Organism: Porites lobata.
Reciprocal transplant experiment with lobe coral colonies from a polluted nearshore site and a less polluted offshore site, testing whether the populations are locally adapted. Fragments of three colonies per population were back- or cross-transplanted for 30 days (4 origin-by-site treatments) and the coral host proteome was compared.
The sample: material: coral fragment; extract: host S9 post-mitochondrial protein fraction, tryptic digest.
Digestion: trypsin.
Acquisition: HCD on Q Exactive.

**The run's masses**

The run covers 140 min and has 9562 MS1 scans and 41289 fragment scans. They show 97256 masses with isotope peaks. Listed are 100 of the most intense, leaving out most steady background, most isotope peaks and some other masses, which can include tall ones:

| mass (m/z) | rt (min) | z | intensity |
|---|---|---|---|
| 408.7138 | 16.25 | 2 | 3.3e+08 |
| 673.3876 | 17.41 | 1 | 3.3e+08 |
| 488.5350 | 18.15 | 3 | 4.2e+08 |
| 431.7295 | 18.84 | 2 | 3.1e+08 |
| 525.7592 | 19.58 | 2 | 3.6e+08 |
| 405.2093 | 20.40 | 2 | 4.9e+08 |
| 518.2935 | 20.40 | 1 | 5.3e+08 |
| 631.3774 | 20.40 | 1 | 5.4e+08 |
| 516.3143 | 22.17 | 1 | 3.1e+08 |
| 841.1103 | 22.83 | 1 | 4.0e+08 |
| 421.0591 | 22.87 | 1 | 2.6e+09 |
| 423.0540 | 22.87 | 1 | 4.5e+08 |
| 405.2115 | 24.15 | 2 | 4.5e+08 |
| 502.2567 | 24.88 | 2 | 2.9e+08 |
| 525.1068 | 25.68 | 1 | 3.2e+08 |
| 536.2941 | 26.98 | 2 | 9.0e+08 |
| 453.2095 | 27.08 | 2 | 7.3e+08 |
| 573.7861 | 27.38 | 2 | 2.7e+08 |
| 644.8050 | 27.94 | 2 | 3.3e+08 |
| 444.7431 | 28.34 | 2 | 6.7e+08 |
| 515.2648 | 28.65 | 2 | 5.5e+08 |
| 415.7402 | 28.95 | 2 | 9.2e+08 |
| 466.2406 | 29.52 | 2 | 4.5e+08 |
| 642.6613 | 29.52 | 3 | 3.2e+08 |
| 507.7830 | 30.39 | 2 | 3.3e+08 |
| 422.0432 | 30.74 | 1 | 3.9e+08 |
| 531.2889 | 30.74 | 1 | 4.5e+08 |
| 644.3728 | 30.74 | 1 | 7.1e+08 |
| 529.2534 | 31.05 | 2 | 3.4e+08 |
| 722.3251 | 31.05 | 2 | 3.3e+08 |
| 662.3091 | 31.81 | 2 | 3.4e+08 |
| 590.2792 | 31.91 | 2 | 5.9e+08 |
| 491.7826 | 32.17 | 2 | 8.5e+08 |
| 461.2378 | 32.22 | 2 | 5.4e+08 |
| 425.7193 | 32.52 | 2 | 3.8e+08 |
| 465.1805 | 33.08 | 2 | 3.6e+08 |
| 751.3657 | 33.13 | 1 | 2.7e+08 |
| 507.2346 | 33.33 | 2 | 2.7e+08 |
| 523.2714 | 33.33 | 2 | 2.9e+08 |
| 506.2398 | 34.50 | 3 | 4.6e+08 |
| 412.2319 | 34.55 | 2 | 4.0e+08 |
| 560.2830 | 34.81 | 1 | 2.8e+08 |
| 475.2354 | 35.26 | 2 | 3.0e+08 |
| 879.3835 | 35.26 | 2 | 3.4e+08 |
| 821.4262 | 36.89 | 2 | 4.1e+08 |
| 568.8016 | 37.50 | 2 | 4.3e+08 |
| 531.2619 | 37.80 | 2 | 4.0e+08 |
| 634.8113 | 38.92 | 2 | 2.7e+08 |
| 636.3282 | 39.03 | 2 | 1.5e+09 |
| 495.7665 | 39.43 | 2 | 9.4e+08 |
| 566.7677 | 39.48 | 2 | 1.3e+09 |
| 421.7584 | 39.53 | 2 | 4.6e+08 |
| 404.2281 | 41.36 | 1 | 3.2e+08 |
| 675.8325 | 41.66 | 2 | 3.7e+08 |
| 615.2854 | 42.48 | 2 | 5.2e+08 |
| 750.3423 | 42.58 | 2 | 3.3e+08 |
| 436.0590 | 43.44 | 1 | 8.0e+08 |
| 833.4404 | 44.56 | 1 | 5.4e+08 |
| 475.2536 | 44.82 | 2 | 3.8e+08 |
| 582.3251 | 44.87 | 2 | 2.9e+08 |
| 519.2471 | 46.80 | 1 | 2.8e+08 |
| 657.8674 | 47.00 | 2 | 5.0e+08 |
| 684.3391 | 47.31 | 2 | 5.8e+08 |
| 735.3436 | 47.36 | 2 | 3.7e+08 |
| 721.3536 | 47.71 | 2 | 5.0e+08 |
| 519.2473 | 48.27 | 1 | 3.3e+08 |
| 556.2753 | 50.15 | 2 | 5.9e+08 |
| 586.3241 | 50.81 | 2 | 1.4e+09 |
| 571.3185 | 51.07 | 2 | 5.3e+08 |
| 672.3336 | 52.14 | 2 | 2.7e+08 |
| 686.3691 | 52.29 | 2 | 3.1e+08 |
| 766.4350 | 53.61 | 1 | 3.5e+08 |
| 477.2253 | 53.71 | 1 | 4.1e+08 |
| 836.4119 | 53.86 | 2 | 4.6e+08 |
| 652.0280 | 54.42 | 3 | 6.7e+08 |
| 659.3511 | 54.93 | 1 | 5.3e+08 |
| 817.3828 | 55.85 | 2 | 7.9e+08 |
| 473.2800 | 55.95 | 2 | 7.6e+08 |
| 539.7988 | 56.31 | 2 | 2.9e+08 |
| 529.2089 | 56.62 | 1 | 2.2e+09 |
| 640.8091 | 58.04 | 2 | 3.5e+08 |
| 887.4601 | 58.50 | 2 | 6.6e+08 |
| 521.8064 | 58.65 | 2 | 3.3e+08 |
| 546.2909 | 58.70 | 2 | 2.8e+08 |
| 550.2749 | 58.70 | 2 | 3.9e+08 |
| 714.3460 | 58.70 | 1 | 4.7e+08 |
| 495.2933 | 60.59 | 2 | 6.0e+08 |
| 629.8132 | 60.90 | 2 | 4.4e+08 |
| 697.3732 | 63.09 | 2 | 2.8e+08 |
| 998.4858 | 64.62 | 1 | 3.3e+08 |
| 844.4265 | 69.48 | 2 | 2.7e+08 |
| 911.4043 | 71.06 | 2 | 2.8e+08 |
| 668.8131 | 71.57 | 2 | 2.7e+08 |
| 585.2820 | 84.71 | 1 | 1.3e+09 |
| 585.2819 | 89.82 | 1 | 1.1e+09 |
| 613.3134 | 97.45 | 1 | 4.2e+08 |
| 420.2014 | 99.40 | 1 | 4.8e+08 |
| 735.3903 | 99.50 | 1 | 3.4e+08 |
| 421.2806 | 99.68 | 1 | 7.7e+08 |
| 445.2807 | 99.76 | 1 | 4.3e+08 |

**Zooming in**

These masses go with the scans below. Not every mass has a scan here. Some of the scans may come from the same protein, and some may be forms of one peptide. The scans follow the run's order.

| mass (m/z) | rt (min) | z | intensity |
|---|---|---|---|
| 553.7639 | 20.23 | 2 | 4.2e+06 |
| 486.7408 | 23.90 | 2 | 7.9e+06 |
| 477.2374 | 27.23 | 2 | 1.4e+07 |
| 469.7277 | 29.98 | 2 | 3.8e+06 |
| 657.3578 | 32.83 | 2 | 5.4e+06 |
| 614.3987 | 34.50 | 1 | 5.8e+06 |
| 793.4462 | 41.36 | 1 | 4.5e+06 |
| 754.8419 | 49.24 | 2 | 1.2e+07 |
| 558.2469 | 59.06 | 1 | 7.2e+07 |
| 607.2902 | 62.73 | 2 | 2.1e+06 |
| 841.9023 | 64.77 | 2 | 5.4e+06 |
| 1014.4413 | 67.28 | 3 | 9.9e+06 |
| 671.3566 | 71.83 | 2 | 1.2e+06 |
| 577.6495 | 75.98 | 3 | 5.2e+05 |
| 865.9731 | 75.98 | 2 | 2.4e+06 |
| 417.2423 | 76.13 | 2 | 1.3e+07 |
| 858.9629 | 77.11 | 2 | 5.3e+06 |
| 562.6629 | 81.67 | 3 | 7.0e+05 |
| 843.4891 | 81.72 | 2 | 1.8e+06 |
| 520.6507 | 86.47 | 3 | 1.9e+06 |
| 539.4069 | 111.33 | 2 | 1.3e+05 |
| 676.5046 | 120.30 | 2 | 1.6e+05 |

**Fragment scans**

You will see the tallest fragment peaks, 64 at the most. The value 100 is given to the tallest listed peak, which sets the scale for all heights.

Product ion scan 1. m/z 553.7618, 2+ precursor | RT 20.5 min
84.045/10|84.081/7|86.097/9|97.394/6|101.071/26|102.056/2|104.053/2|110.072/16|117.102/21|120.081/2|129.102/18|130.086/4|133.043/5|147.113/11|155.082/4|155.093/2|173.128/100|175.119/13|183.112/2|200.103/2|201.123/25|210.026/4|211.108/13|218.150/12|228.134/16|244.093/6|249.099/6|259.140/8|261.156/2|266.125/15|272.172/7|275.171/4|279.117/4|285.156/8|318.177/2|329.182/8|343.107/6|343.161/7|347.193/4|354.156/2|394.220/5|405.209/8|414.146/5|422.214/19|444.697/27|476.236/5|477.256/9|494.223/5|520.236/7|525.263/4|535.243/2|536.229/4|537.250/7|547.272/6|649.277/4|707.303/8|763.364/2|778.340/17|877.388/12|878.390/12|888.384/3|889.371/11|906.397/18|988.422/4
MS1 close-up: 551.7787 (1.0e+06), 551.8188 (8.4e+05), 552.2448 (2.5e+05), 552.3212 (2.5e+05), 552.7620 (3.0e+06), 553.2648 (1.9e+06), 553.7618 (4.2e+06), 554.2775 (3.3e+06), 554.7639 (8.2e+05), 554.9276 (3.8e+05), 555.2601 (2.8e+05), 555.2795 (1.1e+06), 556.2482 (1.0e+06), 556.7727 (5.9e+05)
Ion assignments: 147.113 [y1], 218.150 [y2], 347.193 [y3], 476.236 [y4], 547.272 [y5], 707.303 [y6], 354.156 [y6++], 778.340 [y7], 906.397 [y8], 201.123 [b2], 329.182 [b3], 889.371 [b8], 129.102 [y1-H2O], 130.086 [y1-NH3], 888.384 [y8-H2O], 444.697 [y8-H2O++], 183.112 [b2-H2O], 173.128 [a2], 200.103 [QA internal], 84.045 [imm(E-H2O)], 84.081 [imm(K-NH3)], 101.071 [imm(Q)], 102.056 [imm(E)], 133.043 [imm(C(cam))]
ID: TVQAC[Carbamidomethyl]AEEAK - 99%
Source protein: F5/8 type C domain-containing protein (PLOB_00021253, A0ABN8RI26)
Apparently also in the isolation window: VQDIEDSGNK, 2+, precursor 552.76. Ions: 228.134 [b2], 261.156 [y2], 318.177 [y3], 343.161 [b3], 405.209 [y4], 520.236 [y5], 649.277 [y6], 877.388 [y8]

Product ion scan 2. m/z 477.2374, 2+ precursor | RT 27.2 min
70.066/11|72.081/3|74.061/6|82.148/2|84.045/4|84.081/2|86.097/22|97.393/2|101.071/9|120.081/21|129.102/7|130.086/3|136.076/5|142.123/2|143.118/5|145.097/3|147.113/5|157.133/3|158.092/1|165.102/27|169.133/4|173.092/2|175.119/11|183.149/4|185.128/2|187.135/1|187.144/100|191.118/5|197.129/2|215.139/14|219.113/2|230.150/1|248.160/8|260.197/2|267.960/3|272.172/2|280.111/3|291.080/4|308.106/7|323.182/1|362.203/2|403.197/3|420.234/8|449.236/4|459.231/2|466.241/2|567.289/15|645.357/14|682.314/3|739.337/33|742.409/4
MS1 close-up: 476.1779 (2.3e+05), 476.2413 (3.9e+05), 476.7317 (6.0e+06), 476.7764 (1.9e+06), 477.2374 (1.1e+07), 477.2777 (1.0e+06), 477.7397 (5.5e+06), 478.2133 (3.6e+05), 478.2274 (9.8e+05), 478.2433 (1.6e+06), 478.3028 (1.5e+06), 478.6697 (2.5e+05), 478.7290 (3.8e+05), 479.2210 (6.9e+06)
Ion assignments: 175.119 [y1], 466.241 [y3], 567.289 [y4], 682.314 [y5], 739.337 [y6], 215.139 [b2], 158.092 [y1-NH3], 197.129 [b2-H2O], 74.061 [a1], 187.144 [a2], 84.045 [imm(Q-NH3)], 86.097 [imm(L/I)], 101.071 [imm(Q)], 136.076 [imm(Y)]
ID: TLGDTYQR - 85%
Source protein: Amidase domain-containing protein (PLOB_00015314, A0ABN8R9T0)

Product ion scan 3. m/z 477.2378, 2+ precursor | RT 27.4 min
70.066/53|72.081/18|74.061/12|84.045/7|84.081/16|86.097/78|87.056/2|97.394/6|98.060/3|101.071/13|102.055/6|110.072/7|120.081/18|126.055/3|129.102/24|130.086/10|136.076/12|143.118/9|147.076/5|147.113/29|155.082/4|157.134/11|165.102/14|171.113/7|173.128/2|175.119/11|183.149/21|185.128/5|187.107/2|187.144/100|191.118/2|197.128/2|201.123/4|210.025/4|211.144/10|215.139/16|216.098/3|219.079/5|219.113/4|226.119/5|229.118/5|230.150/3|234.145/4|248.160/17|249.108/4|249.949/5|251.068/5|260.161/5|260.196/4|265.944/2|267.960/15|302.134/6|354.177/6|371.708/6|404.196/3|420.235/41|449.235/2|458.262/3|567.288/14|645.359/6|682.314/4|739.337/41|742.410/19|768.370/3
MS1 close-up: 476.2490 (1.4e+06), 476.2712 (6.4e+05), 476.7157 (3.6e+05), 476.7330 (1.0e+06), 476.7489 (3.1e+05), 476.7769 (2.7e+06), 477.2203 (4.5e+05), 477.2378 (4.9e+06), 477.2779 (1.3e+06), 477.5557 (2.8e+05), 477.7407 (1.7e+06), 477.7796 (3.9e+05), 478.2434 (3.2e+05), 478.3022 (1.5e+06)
The same precursor as scan 2 and at about the same time. The peaks in common include scan 2's b2, y1, y4, y5 and y6.
Ion assignments: 175.119 [y1], 567.288 [y4], 682.314 [y5], 739.337 [y6], 215.139 [b2], 197.128 [b2-H2O], 74.061 [a1], 187.144 [a2], 84.045 [imm(Q-NH3)], 86.097 [imm(L/I)], 101.071 [imm(Q)], 136.076 [imm(Y)]
ID: TLGDTYQR - 70%
Source protein: Amidase domain-containing protein (PLOB_00015314, A0ABN8R9T0), if the peptide is right

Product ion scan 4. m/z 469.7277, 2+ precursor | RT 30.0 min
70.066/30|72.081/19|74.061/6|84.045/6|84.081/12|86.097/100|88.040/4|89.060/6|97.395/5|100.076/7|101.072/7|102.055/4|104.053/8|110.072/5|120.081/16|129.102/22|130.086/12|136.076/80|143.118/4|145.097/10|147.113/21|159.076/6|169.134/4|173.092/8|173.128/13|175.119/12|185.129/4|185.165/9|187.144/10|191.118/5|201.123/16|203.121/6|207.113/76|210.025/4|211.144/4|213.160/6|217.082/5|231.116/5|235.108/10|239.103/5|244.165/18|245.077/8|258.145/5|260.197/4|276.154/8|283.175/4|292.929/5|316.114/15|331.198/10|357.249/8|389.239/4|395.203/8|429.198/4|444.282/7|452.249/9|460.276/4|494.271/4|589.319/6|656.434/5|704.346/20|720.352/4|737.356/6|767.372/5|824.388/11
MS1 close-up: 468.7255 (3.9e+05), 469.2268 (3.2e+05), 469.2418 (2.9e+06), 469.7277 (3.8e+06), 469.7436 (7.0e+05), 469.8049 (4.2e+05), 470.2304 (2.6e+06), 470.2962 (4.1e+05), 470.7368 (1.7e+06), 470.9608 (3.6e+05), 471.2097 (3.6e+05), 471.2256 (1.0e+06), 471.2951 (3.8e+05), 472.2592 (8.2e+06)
Ion assignments: 147.113 [y1], 276.154 [y2], 389.239 [y3], 460.276 [y4], 589.319 [y5], 704.346 [y6], 235.108 [b2], 129.102 [y1-H2O], 130.086 [y1-NH3], 258.145 [y2-H2O], 207.113 [a2], 185.129 [AL internal], 217.082 [DE-CO internal], 245.077 [DE internal], 316.114 [DEA internal], 429.198 [DEAL internal], 84.045 [imm(E-H2O)], 84.081 [imm(K-NH3)], 86.097 [imm(L/I)], 88.040 [imm(D)], 102.055 [imm(E)], 136.076 [imm(Y)]
ID: AYDEALEK - 99%
Source protein: a variant or close relative of Amidase domain-containing protein (PLOB_00015314, A0ABN8R9T0)

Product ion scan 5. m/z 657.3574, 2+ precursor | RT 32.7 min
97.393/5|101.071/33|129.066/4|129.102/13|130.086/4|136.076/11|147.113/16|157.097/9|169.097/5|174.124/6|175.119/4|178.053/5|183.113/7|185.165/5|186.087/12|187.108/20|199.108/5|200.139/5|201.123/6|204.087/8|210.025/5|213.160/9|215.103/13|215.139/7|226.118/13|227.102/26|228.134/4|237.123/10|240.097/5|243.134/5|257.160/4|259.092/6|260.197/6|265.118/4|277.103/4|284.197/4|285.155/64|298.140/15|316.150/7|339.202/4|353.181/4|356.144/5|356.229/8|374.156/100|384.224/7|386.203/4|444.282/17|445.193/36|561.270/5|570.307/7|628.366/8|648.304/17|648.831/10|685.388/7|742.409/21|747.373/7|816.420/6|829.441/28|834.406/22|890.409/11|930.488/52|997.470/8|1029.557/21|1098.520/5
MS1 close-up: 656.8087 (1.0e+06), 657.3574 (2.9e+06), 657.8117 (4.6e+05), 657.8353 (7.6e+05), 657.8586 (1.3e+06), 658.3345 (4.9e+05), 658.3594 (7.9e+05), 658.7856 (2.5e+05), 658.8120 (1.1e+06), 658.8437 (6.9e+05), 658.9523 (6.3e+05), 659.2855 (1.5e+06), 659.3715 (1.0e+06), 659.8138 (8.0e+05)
Ion assignments: 147.113 [y1], 260.197 [y2], 444.282 [y4], 628.366 [y6], 685.388 [y7], 742.409 [y8], 829.441 [y9], 930.488 [y10], 1029.557 [y11], 157.097 [b2], 285.155 [b3], 384.224 [b4], 130.086 [y1-NH3], 570.307 [y12-H2O++], 129.102 [a2], 257.160 [a3], 356.229 [a4], 386.203 [GQVT internal], 101.071 [imm(Q)]
ID: VGQVTSGGPSPSLK - 99%
Source protein: Aminomethyltransferase (PLOB_00009925, A0ABN8NEB1)
Apparently also in the isolation window: DVTYSVSSNAGGR, 2+, precursor 656.81. Ions: 175.119 [y1], 215.103 [b2], 316.150 [b3], 561.270 [y6], 648.304 [y7], 747.373 [y8], 834.406 [y9], 997.470 [y10], 1098.520 [y11]

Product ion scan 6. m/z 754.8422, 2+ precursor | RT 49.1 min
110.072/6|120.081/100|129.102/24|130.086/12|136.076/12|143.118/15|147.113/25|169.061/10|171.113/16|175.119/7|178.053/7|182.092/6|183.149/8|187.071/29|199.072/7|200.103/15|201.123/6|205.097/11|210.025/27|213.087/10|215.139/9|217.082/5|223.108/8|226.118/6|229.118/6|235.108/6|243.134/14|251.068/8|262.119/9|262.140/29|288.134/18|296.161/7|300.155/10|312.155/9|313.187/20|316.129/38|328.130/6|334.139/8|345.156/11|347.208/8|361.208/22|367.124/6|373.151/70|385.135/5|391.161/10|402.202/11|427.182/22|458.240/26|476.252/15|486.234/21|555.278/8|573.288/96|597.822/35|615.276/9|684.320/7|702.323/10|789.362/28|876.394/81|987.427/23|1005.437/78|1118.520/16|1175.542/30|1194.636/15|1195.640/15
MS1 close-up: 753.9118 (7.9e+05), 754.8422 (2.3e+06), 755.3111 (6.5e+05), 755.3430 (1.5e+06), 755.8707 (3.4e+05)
Ion assignments: 147.113 [y1], 262.140 [y2], 361.208 [y3], 573.288 [y5], 702.323 [y6], 789.362 [y7], 876.394 [y8], 1005.437 [y9], 1118.520 [y10], 1175.542 [y11], 187.071 [b2], 334.139 [b3], 391.161 [b4], 129.102 [y1-H2O], 130.086 [y1-NH3], 555.278 [y5-H2O], 684.320 [y6-H2O], 987.427 [y9-H2O], 169.061 [b2-H2O], 316.129 [b3-H2O], 373.151 [b4-H2O], 486.234 [b5-H2O], 615.276 [b6-H2O], 143.118 [GL-CO internal], 171.113 [GL internal], 199.072 [ES-H2O internal], 205.097 [GF internal], 213.087 [PD internal], 215.139 [LE-CO internal], 217.082 [ES internal], 243.134 [LE internal], 262.119 [GFG internal], 300.155 [GLE internal], 312.155 [PDV internal], 427.182 [PDVD internal], 120.081 [imm(F)]
ID: EGFGLESSEPDVDK - 99%
Source protein: Amidase domain-containing protein (PLOB_00015314, A0ABN8R9T0)

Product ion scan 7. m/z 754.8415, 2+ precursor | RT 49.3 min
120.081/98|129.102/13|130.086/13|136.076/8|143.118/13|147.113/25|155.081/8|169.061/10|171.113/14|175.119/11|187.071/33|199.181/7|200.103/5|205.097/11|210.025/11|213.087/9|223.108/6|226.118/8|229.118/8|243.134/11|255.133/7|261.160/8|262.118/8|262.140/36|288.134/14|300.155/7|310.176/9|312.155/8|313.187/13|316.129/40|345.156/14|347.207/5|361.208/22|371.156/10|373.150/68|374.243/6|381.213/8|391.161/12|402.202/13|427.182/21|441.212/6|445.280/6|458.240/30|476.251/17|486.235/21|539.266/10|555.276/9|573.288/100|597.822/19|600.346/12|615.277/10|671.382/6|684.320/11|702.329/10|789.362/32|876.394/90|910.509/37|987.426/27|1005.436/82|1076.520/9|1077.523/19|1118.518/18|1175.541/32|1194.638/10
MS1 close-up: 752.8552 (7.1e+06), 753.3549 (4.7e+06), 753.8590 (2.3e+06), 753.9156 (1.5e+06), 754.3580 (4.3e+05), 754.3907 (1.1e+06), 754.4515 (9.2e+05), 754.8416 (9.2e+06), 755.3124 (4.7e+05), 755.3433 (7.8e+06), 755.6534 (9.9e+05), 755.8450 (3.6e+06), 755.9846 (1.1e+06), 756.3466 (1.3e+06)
Same precursor as scan 6 and at about the same time. Shared peaks include that scan's y3, y5, y6, y7, y8, y9, y10 and y11.
Ion assignments: 147.113 [y1], 262.140 [y2], 361.208 [y3], 573.288 [y5], 702.329 [y6], 789.362 [y7], 876.394 [y8], 1005.436 [y9], 1118.518 [y10], 1175.541 [y11], 187.071 [b2], 391.161 [b4], 129.102 [y1-H2O], 130.086 [y1-NH3], 555.276 [y5-H2O], 684.320 [y6-H2O], 987.426 [y9-H2O], 169.061 [b2-H2O], 316.129 [b3-H2O], 373.150 [b4-H2O], 486.235 [b5-H2O], 615.277 [b6-H2O], 143.118 [GL-CO internal], 171.113 [GL internal], 205.097 [GF internal], 213.087 [PD internal], 243.134 [LE internal], 262.118 [GFG internal], 300.155 [GLE internal], 312.155 [PDV internal], 427.182 [PDVD internal], 120.081 [imm(F)]
ID: EGFGLESSEPDVDK - 99%
Source protein: Amidase domain-containing protein (PLOB_00015314, A0ABN8R9T0)

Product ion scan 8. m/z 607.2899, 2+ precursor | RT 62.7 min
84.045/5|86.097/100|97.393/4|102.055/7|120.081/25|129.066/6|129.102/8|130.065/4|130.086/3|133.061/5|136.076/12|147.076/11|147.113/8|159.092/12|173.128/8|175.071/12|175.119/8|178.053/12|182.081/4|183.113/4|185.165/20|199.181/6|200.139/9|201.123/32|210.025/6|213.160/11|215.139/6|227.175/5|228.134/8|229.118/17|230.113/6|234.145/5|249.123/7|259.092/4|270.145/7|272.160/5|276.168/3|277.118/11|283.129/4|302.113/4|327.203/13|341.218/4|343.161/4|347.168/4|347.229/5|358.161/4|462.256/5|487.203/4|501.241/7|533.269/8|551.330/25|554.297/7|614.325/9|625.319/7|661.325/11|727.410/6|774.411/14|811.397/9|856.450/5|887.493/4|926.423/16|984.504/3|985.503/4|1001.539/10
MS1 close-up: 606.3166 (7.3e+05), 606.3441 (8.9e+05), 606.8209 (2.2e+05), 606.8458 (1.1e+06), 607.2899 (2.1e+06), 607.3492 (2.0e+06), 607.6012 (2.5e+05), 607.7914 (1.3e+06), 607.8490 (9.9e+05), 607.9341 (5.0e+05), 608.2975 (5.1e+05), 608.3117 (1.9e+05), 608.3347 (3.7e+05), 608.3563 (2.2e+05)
Ion assignments: 147.113 [y1], 234.145 [y2], 347.229 [y3], 462.256 [y4], 625.319 [y5], 811.397 [y6], 926.423 [y7], 175.071 [b2], 129.102 [y1-H2O], 130.086 [y1-NH3], 270.145 [b3-H2O], 147.076 [a2], 86.097 [imm(L/I)], 136.076 [imm(Y)], 159.092 [imm(W)]
ID: SSIDWYDLSK - 99%
Source protein: F5/8 type C domain-containing protein (PLOB_00021253, A0ABN8RI26)

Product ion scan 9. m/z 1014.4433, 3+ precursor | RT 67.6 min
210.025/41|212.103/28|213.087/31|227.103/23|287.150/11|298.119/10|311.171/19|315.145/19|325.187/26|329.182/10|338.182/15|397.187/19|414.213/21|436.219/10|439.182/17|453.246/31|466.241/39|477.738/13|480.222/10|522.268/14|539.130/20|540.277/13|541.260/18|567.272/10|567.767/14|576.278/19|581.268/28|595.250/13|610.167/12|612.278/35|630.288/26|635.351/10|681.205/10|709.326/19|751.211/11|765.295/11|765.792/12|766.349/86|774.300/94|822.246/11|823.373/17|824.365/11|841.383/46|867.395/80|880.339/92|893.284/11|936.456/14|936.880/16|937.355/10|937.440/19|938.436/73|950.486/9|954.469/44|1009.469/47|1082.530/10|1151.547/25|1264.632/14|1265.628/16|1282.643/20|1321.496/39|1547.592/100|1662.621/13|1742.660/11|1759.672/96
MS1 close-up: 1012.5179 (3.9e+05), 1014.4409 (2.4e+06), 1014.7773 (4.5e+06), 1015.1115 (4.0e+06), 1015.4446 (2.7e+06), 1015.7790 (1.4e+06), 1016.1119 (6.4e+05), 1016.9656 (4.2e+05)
Ion assignments: no assignments
ID: not identified

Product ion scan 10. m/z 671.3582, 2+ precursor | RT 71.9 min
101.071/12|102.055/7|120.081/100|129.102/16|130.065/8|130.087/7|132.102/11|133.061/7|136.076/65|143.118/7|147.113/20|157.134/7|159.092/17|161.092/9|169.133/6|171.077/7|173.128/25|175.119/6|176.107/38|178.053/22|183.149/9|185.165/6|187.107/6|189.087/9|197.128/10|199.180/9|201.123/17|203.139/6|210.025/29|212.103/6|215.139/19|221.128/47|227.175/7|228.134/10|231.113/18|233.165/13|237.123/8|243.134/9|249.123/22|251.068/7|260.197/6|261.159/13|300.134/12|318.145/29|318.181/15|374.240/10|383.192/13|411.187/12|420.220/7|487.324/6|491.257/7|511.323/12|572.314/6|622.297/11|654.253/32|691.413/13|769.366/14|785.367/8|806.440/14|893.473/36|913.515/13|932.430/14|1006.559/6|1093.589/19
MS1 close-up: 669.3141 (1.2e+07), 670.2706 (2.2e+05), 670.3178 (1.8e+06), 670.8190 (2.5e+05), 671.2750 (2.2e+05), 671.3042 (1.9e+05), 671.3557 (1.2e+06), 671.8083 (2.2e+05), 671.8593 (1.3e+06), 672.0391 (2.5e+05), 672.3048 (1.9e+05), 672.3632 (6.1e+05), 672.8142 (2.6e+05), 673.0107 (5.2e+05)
Ion assignments: 147.113 [y1], 260.197 [y2], 374.240 [y3], 487.324 [y4], 691.413 [y6], 806.440 [y7], 893.473 [y8], 1006.559 [y9], 1093.589 [y10], 249.123 [b2], 129.102 [y1-H2O], 130.087 [y1-NH3], 231.113 [b2-H2O], 318.145 [b3-H2O], 221.128 [a2], 318.181 [GFL internal], 120.081 [imm(F)]
ID: FTSLSDGFLNLK - 99%
Source protein: Alpha-2-macroglobulin (PLOB_00003857, A0ABN8QA73)

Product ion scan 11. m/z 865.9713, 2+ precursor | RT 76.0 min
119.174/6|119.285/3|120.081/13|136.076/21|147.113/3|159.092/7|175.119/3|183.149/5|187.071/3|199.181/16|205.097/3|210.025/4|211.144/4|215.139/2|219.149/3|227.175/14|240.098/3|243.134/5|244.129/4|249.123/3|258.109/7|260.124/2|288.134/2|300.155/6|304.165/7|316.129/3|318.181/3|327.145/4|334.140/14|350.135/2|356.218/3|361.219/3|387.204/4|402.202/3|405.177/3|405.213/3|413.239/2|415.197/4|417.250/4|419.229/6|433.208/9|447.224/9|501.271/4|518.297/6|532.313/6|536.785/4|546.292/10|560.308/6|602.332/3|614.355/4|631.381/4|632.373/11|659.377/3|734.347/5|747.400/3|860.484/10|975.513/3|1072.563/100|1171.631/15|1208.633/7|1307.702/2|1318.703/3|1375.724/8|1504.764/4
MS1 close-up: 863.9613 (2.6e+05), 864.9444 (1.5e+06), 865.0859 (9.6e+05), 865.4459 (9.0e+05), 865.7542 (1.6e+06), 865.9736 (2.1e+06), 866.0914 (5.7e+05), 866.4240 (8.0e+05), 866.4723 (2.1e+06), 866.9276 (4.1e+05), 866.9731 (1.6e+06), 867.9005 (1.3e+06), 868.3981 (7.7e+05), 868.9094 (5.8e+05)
Ion assignments: 175.119 [y1], 361.219 [y3], 632.373 [y6], 747.400 [y7], 860.484 [y8], 975.513 [y9], 1072.563 [y10], 536.785 [y10++], 1171.631 [y11], 1318.703 [y12], 1375.724 [y13], 1504.764 [y14], 227.175 [b2], 356.218 [b3], 413.239 [b4], 560.308 [b5], 659.377 [b6], 199.181 [a2], 532.313 [a5], 631.381 [a6], 187.071 [EG internal], 205.097 [GF internal], 215.139 [LE-CO internal], 243.134 [LE internal], 300.155 [LEG internal], 304.165 [GFV internal], 316.129 [EGF-H2O internal], 334.140 [EGF internal], 433.208 [EGFV internal], 447.224 [LEGF internal], 120.081 [imm(F)]
ID: ILEGFVPDIDATVVSR - 99%
Source protein: Amidase domain-containing protein (PLOB_00015314, A0ABN8R9T0)

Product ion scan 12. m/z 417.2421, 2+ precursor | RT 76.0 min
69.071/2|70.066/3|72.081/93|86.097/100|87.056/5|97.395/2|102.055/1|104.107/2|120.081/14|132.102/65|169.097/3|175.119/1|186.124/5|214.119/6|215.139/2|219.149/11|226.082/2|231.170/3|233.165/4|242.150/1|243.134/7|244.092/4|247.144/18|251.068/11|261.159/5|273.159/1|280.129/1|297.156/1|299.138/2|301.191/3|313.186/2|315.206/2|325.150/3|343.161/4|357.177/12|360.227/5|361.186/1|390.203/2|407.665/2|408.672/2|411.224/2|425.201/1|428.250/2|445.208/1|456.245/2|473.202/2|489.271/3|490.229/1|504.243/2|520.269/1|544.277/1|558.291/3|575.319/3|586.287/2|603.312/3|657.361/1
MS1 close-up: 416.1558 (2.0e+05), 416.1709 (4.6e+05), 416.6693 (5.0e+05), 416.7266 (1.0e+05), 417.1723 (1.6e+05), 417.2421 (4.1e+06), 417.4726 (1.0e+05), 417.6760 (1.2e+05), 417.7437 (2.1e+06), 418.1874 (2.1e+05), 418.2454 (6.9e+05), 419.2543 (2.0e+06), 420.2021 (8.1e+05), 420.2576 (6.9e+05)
Ion assignments: no assignments
ID: unknown

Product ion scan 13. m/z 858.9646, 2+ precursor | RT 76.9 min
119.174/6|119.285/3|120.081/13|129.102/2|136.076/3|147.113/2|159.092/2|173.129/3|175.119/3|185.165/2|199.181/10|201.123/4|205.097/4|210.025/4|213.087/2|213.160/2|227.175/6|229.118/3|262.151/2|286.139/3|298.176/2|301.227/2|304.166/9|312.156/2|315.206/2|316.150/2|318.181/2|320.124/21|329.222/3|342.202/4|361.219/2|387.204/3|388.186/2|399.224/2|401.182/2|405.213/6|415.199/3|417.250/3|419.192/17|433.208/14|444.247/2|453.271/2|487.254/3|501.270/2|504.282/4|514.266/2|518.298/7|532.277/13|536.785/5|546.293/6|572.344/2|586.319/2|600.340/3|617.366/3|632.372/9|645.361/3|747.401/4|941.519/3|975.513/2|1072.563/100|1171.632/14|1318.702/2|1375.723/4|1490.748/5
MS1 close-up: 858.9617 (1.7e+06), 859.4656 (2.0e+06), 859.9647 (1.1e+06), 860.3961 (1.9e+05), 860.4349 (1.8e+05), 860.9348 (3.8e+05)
Ion assignments: 175.119 [y1], 262.151 [y2], 361.219 [y3], 632.372 [y6], 747.401 [y7], 975.513 [y9], 1072.563 [y10], 536.785 [y10++], 1171.632 [y11], 586.319 [y11++], 1318.702 [y12], 1375.723 [y13], 1490.748 [y14], 227.175 [b2], 342.202 [b3], 399.224 [b4], 546.293 [b5], 645.361 [b6], 199.181 [a2], 518.298 [a5], 617.366 [a6], 173.129 [TV-CO internal], 201.123 [TV internal], 205.097 [GF internal], 213.087 [PD internal], 229.118 [LD internal], 286.139 [LDG internal], 304.166 [GFV internal], 312.156 [VPD internal], 320.124 [DGF internal], 419.192 [DGFV internal], 433.208 [LDGF internal], 120.081 [imm(F)]
ID: ILDGFVPDIDATVVSR - 99%
Source protein: Amidase domain-containing protein (PLOB_00015314, A0ABN8R9T0)

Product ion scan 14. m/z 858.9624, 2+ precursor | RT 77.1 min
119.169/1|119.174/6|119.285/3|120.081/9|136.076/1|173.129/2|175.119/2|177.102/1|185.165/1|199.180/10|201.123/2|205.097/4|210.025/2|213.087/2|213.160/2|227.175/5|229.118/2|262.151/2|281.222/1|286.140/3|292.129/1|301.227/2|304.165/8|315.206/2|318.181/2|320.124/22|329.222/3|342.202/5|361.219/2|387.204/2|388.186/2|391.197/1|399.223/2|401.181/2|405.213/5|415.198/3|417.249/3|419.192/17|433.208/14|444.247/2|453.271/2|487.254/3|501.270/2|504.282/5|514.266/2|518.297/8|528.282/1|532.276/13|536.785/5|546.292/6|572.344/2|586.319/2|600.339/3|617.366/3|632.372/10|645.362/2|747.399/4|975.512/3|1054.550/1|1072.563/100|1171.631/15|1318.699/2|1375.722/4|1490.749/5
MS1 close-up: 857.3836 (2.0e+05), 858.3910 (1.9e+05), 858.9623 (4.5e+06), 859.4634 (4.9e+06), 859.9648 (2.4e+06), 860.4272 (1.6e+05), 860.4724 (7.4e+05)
The same precursor as scan 13 and at about the same time. The peaks in common include scan 13's y9, y10, y10++, y11, y11++, y12, y13 and y14.
Ion assignments: 175.119 [y1], 262.151 [y2], 361.219 [y3], 632.372 [y6], 747.399 [y7], 975.512 [y9], 1072.563 [y10], 536.785 [y10++], 1171.631 [y11], 586.319 [y11++], 1318.699 [y12], 1375.722 [y13], 1490.749 [y14], 227.175 [b2], 342.202 [b3], 399.223 [b4], 546.292 [b5], 645.362 [b6], 1054.550 [y10-H2O], 528.282 [b5-H2O], 199.180 [a2], 518.297 [a5], 617.366 [a6], 173.129 [TV-CO internal], 177.102 [GF-CO internal], 201.123 [TV internal], 205.097 [GF internal], 213.087 [PD internal], 229.118 [LD internal], 286.140 [LDG internal], 304.165 [GFV internal], 320.124 [DGF internal], 419.192 [DGFV internal], 433.208 [LDGF internal], 120.081 [imm(F)]
ID: ILDGFVPDIDATVVSR - 99%
Source protein: Amidase domain-containing protein (PLOB_00015314, A0ABN8R9T0)

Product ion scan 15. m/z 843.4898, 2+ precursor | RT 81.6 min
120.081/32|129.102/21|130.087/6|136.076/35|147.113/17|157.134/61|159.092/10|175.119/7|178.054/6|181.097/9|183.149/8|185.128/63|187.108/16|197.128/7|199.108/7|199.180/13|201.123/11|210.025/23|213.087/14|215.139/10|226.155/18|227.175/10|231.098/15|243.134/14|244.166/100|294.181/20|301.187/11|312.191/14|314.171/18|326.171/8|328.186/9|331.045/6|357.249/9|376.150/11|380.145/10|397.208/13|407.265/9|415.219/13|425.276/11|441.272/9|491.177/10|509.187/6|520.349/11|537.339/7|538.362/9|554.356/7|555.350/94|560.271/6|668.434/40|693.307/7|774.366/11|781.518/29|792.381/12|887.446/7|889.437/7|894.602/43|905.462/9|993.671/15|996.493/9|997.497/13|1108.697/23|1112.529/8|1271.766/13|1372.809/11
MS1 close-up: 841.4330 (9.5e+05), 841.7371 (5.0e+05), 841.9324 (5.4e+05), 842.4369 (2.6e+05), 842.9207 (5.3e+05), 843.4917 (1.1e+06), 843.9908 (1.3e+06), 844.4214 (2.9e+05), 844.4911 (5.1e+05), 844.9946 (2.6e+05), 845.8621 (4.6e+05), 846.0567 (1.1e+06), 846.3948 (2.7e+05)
Ion assignments: 147.113 [y1], 244.166 [y2], 357.249 [y3], 555.350 [y5], 668.434 [y6], 781.518 [y7], 894.602 [y8], 993.671 [y9], 1108.697 [y10], 1271.766 [y11], 1372.809 [y12], 185.128 [b2], 314.171 [b3], 415.219 [b4], 693.307 [b6], 792.381 [b7], 905.462 [b8], 129.102 [y1-H2O], 130.087 [y1-NH3], 226.155 [y2-H2O], 441.272 [y4-NH3], 537.339 [y5-H2O], 397.208 [b4-H2O], 560.271 [b5-H2O], 774.366 [b7-H2O], 887.446 [b8-H2O], 157.134 [a2], 181.097 [PT-H2O internal], 197.128 [TI-H2O internal], 199.108 [PT internal], 199.180 [LI-CO internal], 213.087 [ET-H2O internal], 215.139 [TI internal], 227.175 [LI internal], 231.098 [ET internal], 243.134 [LE internal], 294.181 [LPT-H2O internal], 312.191 [LPT internal], 328.186 [DVL internal], 380.145 [TYD internal], 425.276 [ILPT internal], 509.187 [ETYD internal], 136.076 [imm(Y)]
ID: ALETYDVLILPTIPK - 99%
Source protein: Amidase domain-containing protein (PLOB_00015314, A0ABN8R9T0)

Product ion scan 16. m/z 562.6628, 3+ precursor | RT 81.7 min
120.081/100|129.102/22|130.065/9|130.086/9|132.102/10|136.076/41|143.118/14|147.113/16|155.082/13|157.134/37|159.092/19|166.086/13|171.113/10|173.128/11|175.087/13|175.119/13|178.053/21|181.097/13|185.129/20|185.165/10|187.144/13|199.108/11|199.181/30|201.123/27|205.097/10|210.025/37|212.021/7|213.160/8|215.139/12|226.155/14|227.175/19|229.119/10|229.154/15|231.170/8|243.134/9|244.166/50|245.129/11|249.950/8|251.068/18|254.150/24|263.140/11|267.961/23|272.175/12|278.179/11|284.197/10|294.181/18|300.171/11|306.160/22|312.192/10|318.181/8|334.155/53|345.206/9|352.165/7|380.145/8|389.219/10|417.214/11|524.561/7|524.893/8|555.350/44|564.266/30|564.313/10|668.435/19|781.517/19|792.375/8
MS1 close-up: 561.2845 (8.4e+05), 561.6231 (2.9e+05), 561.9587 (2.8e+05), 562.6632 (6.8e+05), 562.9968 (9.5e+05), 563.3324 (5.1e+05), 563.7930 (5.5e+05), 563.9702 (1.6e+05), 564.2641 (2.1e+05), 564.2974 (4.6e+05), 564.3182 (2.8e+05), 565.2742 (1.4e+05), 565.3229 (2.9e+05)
The same neutral mass as scan 15, at another charge and at about the same time. Recurring here: that scan's b2, b7, y1, y2, y5, y6 and y7.
Ion assignments: 147.113 [y1], 244.166 [y2], 555.350 [y5], 278.179 [y5++], 668.435 [y6], 781.517 [y7], 185.129 [b2], 792.375 [b7], 129.102 [y1-H2O], 130.086 [y1-NH3], 226.155 [y2-H2O], 157.134 [a2], 294.181 [LPT-H2O internal], 312.192 [LPT internal], 380.145 [TYD internal], 136.076 [imm(Y)]
ID: ALETYDVLILPTIPK - 99%
Source protein: Amidase domain-containing protein (PLOB_00015314, A0ABN8R9T0)

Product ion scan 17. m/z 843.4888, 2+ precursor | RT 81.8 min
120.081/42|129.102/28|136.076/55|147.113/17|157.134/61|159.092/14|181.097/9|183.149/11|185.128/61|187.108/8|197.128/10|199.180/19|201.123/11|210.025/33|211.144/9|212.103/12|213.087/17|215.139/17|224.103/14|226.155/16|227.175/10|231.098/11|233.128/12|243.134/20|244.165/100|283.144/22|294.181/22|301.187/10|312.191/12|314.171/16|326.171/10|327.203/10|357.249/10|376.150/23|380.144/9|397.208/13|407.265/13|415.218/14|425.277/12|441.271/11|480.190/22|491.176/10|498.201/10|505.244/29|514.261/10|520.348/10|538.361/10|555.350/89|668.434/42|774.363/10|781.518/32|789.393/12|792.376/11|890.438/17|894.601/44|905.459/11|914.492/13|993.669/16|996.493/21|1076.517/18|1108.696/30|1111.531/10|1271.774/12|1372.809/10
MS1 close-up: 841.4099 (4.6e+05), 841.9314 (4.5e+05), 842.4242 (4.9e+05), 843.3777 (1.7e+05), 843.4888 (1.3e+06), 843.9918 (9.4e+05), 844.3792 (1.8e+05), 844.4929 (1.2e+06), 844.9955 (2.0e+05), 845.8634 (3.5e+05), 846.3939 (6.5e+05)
Same precursor as scan 15 and at about the same time. Recurring here: scan 15's y3, y5, y6, y7, y8, y9, y10 and y12.
Ion assignments: 147.113 [y1], 244.165 [y2], 357.249 [y3], 555.350 [y5], 668.434 [y6], 781.518 [y7], 894.601 [y8], 993.669 [y9], 1108.696 [y10], 1372.809 [y12], 185.128 [b2], 314.171 [b3], 415.218 [b4], 792.376 [b7], 905.459 [b8], 129.102 [y1-H2O], 226.155 [y2-H2O], 441.271 [y4-NH3], 397.208 [b4-H2O], 774.363 [b7-H2O], 157.134 [a2], 183.149 [LP-CO internal], 197.128 [TI-H2O internal], 199.180 [LI-CO internal], 211.144 [LP internal], 213.087 [ET-H2O internal], 215.139 [TI internal], 227.175 [LI internal], 231.098 [ET internal], 243.134 [LE internal], 294.181 [LPT-H2O internal], 312.191 [LPT internal], 380.144 [TYD internal], 425.277 [ILPT internal], 136.076 [imm(Y)]
ID: ALETYDVLILPTIPK - 99%
Source protein: Amidase domain-containing protein (PLOB_00015314, A0ABN8R9T0)

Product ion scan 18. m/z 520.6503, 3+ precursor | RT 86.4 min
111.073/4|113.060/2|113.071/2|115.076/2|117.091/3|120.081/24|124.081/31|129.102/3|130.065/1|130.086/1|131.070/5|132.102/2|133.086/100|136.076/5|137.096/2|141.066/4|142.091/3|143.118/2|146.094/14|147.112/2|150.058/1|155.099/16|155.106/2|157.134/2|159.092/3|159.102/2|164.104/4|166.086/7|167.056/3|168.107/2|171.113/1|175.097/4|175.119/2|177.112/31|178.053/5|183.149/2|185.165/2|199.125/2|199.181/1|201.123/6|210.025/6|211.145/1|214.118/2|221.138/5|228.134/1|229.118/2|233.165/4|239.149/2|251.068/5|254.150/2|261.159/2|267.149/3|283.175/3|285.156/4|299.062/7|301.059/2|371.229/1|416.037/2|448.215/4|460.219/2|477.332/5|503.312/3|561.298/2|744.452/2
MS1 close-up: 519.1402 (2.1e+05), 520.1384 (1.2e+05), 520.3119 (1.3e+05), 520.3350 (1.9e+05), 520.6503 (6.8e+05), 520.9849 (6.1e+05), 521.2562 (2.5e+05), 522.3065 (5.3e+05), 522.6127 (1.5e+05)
Ion assignments: no assignments
ID: not identified

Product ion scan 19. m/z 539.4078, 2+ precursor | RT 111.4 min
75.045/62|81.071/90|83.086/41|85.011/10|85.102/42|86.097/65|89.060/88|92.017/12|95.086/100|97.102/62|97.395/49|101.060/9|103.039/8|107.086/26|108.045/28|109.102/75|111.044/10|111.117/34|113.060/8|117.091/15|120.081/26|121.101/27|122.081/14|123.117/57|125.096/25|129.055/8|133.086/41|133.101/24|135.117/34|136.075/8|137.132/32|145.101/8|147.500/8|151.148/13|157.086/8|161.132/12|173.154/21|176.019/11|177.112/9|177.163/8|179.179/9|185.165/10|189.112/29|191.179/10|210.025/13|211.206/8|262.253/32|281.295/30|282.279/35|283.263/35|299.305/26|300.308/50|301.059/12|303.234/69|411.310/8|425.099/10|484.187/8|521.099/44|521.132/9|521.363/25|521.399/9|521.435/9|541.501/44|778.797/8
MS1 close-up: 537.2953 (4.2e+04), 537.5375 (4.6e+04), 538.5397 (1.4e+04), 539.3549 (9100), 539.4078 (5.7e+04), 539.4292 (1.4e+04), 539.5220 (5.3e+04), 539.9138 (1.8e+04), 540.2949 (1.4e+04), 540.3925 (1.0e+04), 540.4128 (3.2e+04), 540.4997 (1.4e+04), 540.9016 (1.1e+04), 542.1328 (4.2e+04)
Ion assignments: no assignments
ID: no peptide assigned

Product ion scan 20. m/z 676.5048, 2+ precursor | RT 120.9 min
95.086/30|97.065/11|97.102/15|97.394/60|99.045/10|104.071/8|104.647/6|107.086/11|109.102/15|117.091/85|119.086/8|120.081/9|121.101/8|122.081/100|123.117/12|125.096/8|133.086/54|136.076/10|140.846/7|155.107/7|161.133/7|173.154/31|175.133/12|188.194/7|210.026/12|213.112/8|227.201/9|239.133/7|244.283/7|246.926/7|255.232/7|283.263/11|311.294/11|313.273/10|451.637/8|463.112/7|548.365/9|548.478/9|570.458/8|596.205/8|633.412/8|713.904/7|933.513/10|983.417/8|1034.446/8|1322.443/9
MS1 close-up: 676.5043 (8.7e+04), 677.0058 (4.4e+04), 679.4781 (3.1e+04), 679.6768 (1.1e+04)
Ion assignments: no assignments
ID: no reliable match

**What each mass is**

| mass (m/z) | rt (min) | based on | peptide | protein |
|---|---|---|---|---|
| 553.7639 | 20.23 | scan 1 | TVQAC[Carbamidomethyl]AEEAK | F5/8 type C domain-containing protein (A0ABN8RI26) |
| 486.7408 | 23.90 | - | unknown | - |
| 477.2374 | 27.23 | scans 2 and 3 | TLGDTYQR | Amidase domain-containing protein (A0ABN8R9T0) |
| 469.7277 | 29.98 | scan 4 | AYDEALEK | a variant or close relative of Amidase domain-containing protein (A0ABN8R9T0) |
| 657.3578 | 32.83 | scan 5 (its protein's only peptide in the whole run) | VGQVTSGGPSPSLK | Aminomethyltransferase (A0ABN8NEB1) (rests on one peptide) |
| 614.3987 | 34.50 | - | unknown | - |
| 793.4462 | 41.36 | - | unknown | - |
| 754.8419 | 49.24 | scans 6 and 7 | EGFGLESSEPDVDK | Amidase domain-containing protein (A0ABN8R9T0) |
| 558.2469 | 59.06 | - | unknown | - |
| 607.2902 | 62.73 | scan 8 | SSIDWYDLSK | F5/8 type C domain-containing protein (A0ABN8RI26) |
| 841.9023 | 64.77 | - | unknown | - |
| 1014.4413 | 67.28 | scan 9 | unknown | - |
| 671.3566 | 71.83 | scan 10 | FTSLSDGFLNLK | Alpha-2-macroglobulin (A0ABN8QA73) |
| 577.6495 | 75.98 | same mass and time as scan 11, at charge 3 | ILEGFVPDIDATVVSR | Amidase domain-containing protein (A0ABN8R9T0) |
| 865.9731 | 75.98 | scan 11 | ILEGFVPDIDATVVSR | Amidase domain-containing protein (A0ABN8R9T0) |
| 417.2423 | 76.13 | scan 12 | unknown | - |
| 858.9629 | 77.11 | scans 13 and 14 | ILDGFVPDIDATVVSR | Amidase domain-containing protein (A0ABN8R9T0) |
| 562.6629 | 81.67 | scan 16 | ALETYDVLILPTIPK | Amidase domain-containing protein (A0ABN8R9T0) |
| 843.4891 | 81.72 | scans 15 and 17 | ALETYDVLILPTIPK | Amidase domain-containing protein (A0ABN8R9T0) |
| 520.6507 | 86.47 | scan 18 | unknown | - |
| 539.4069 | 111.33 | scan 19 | unknown | - |
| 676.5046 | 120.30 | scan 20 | unknown | - |

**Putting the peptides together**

- Scans 1 and 8: 2 peptides of F5/8 type C domain-containing protein (PLOB_00021253, A0ABN8RI26). These scans cover residues 600-619 of its 800 residues.
- Scans 2, 4, 6, 7, 11, 13, 14, 15, 16 and 17: 6 peptides of Amidase domain-containing protein (PLOB_00015314, A0ABN8R9T0) or of its close relatives. Scan 3 may belong here too.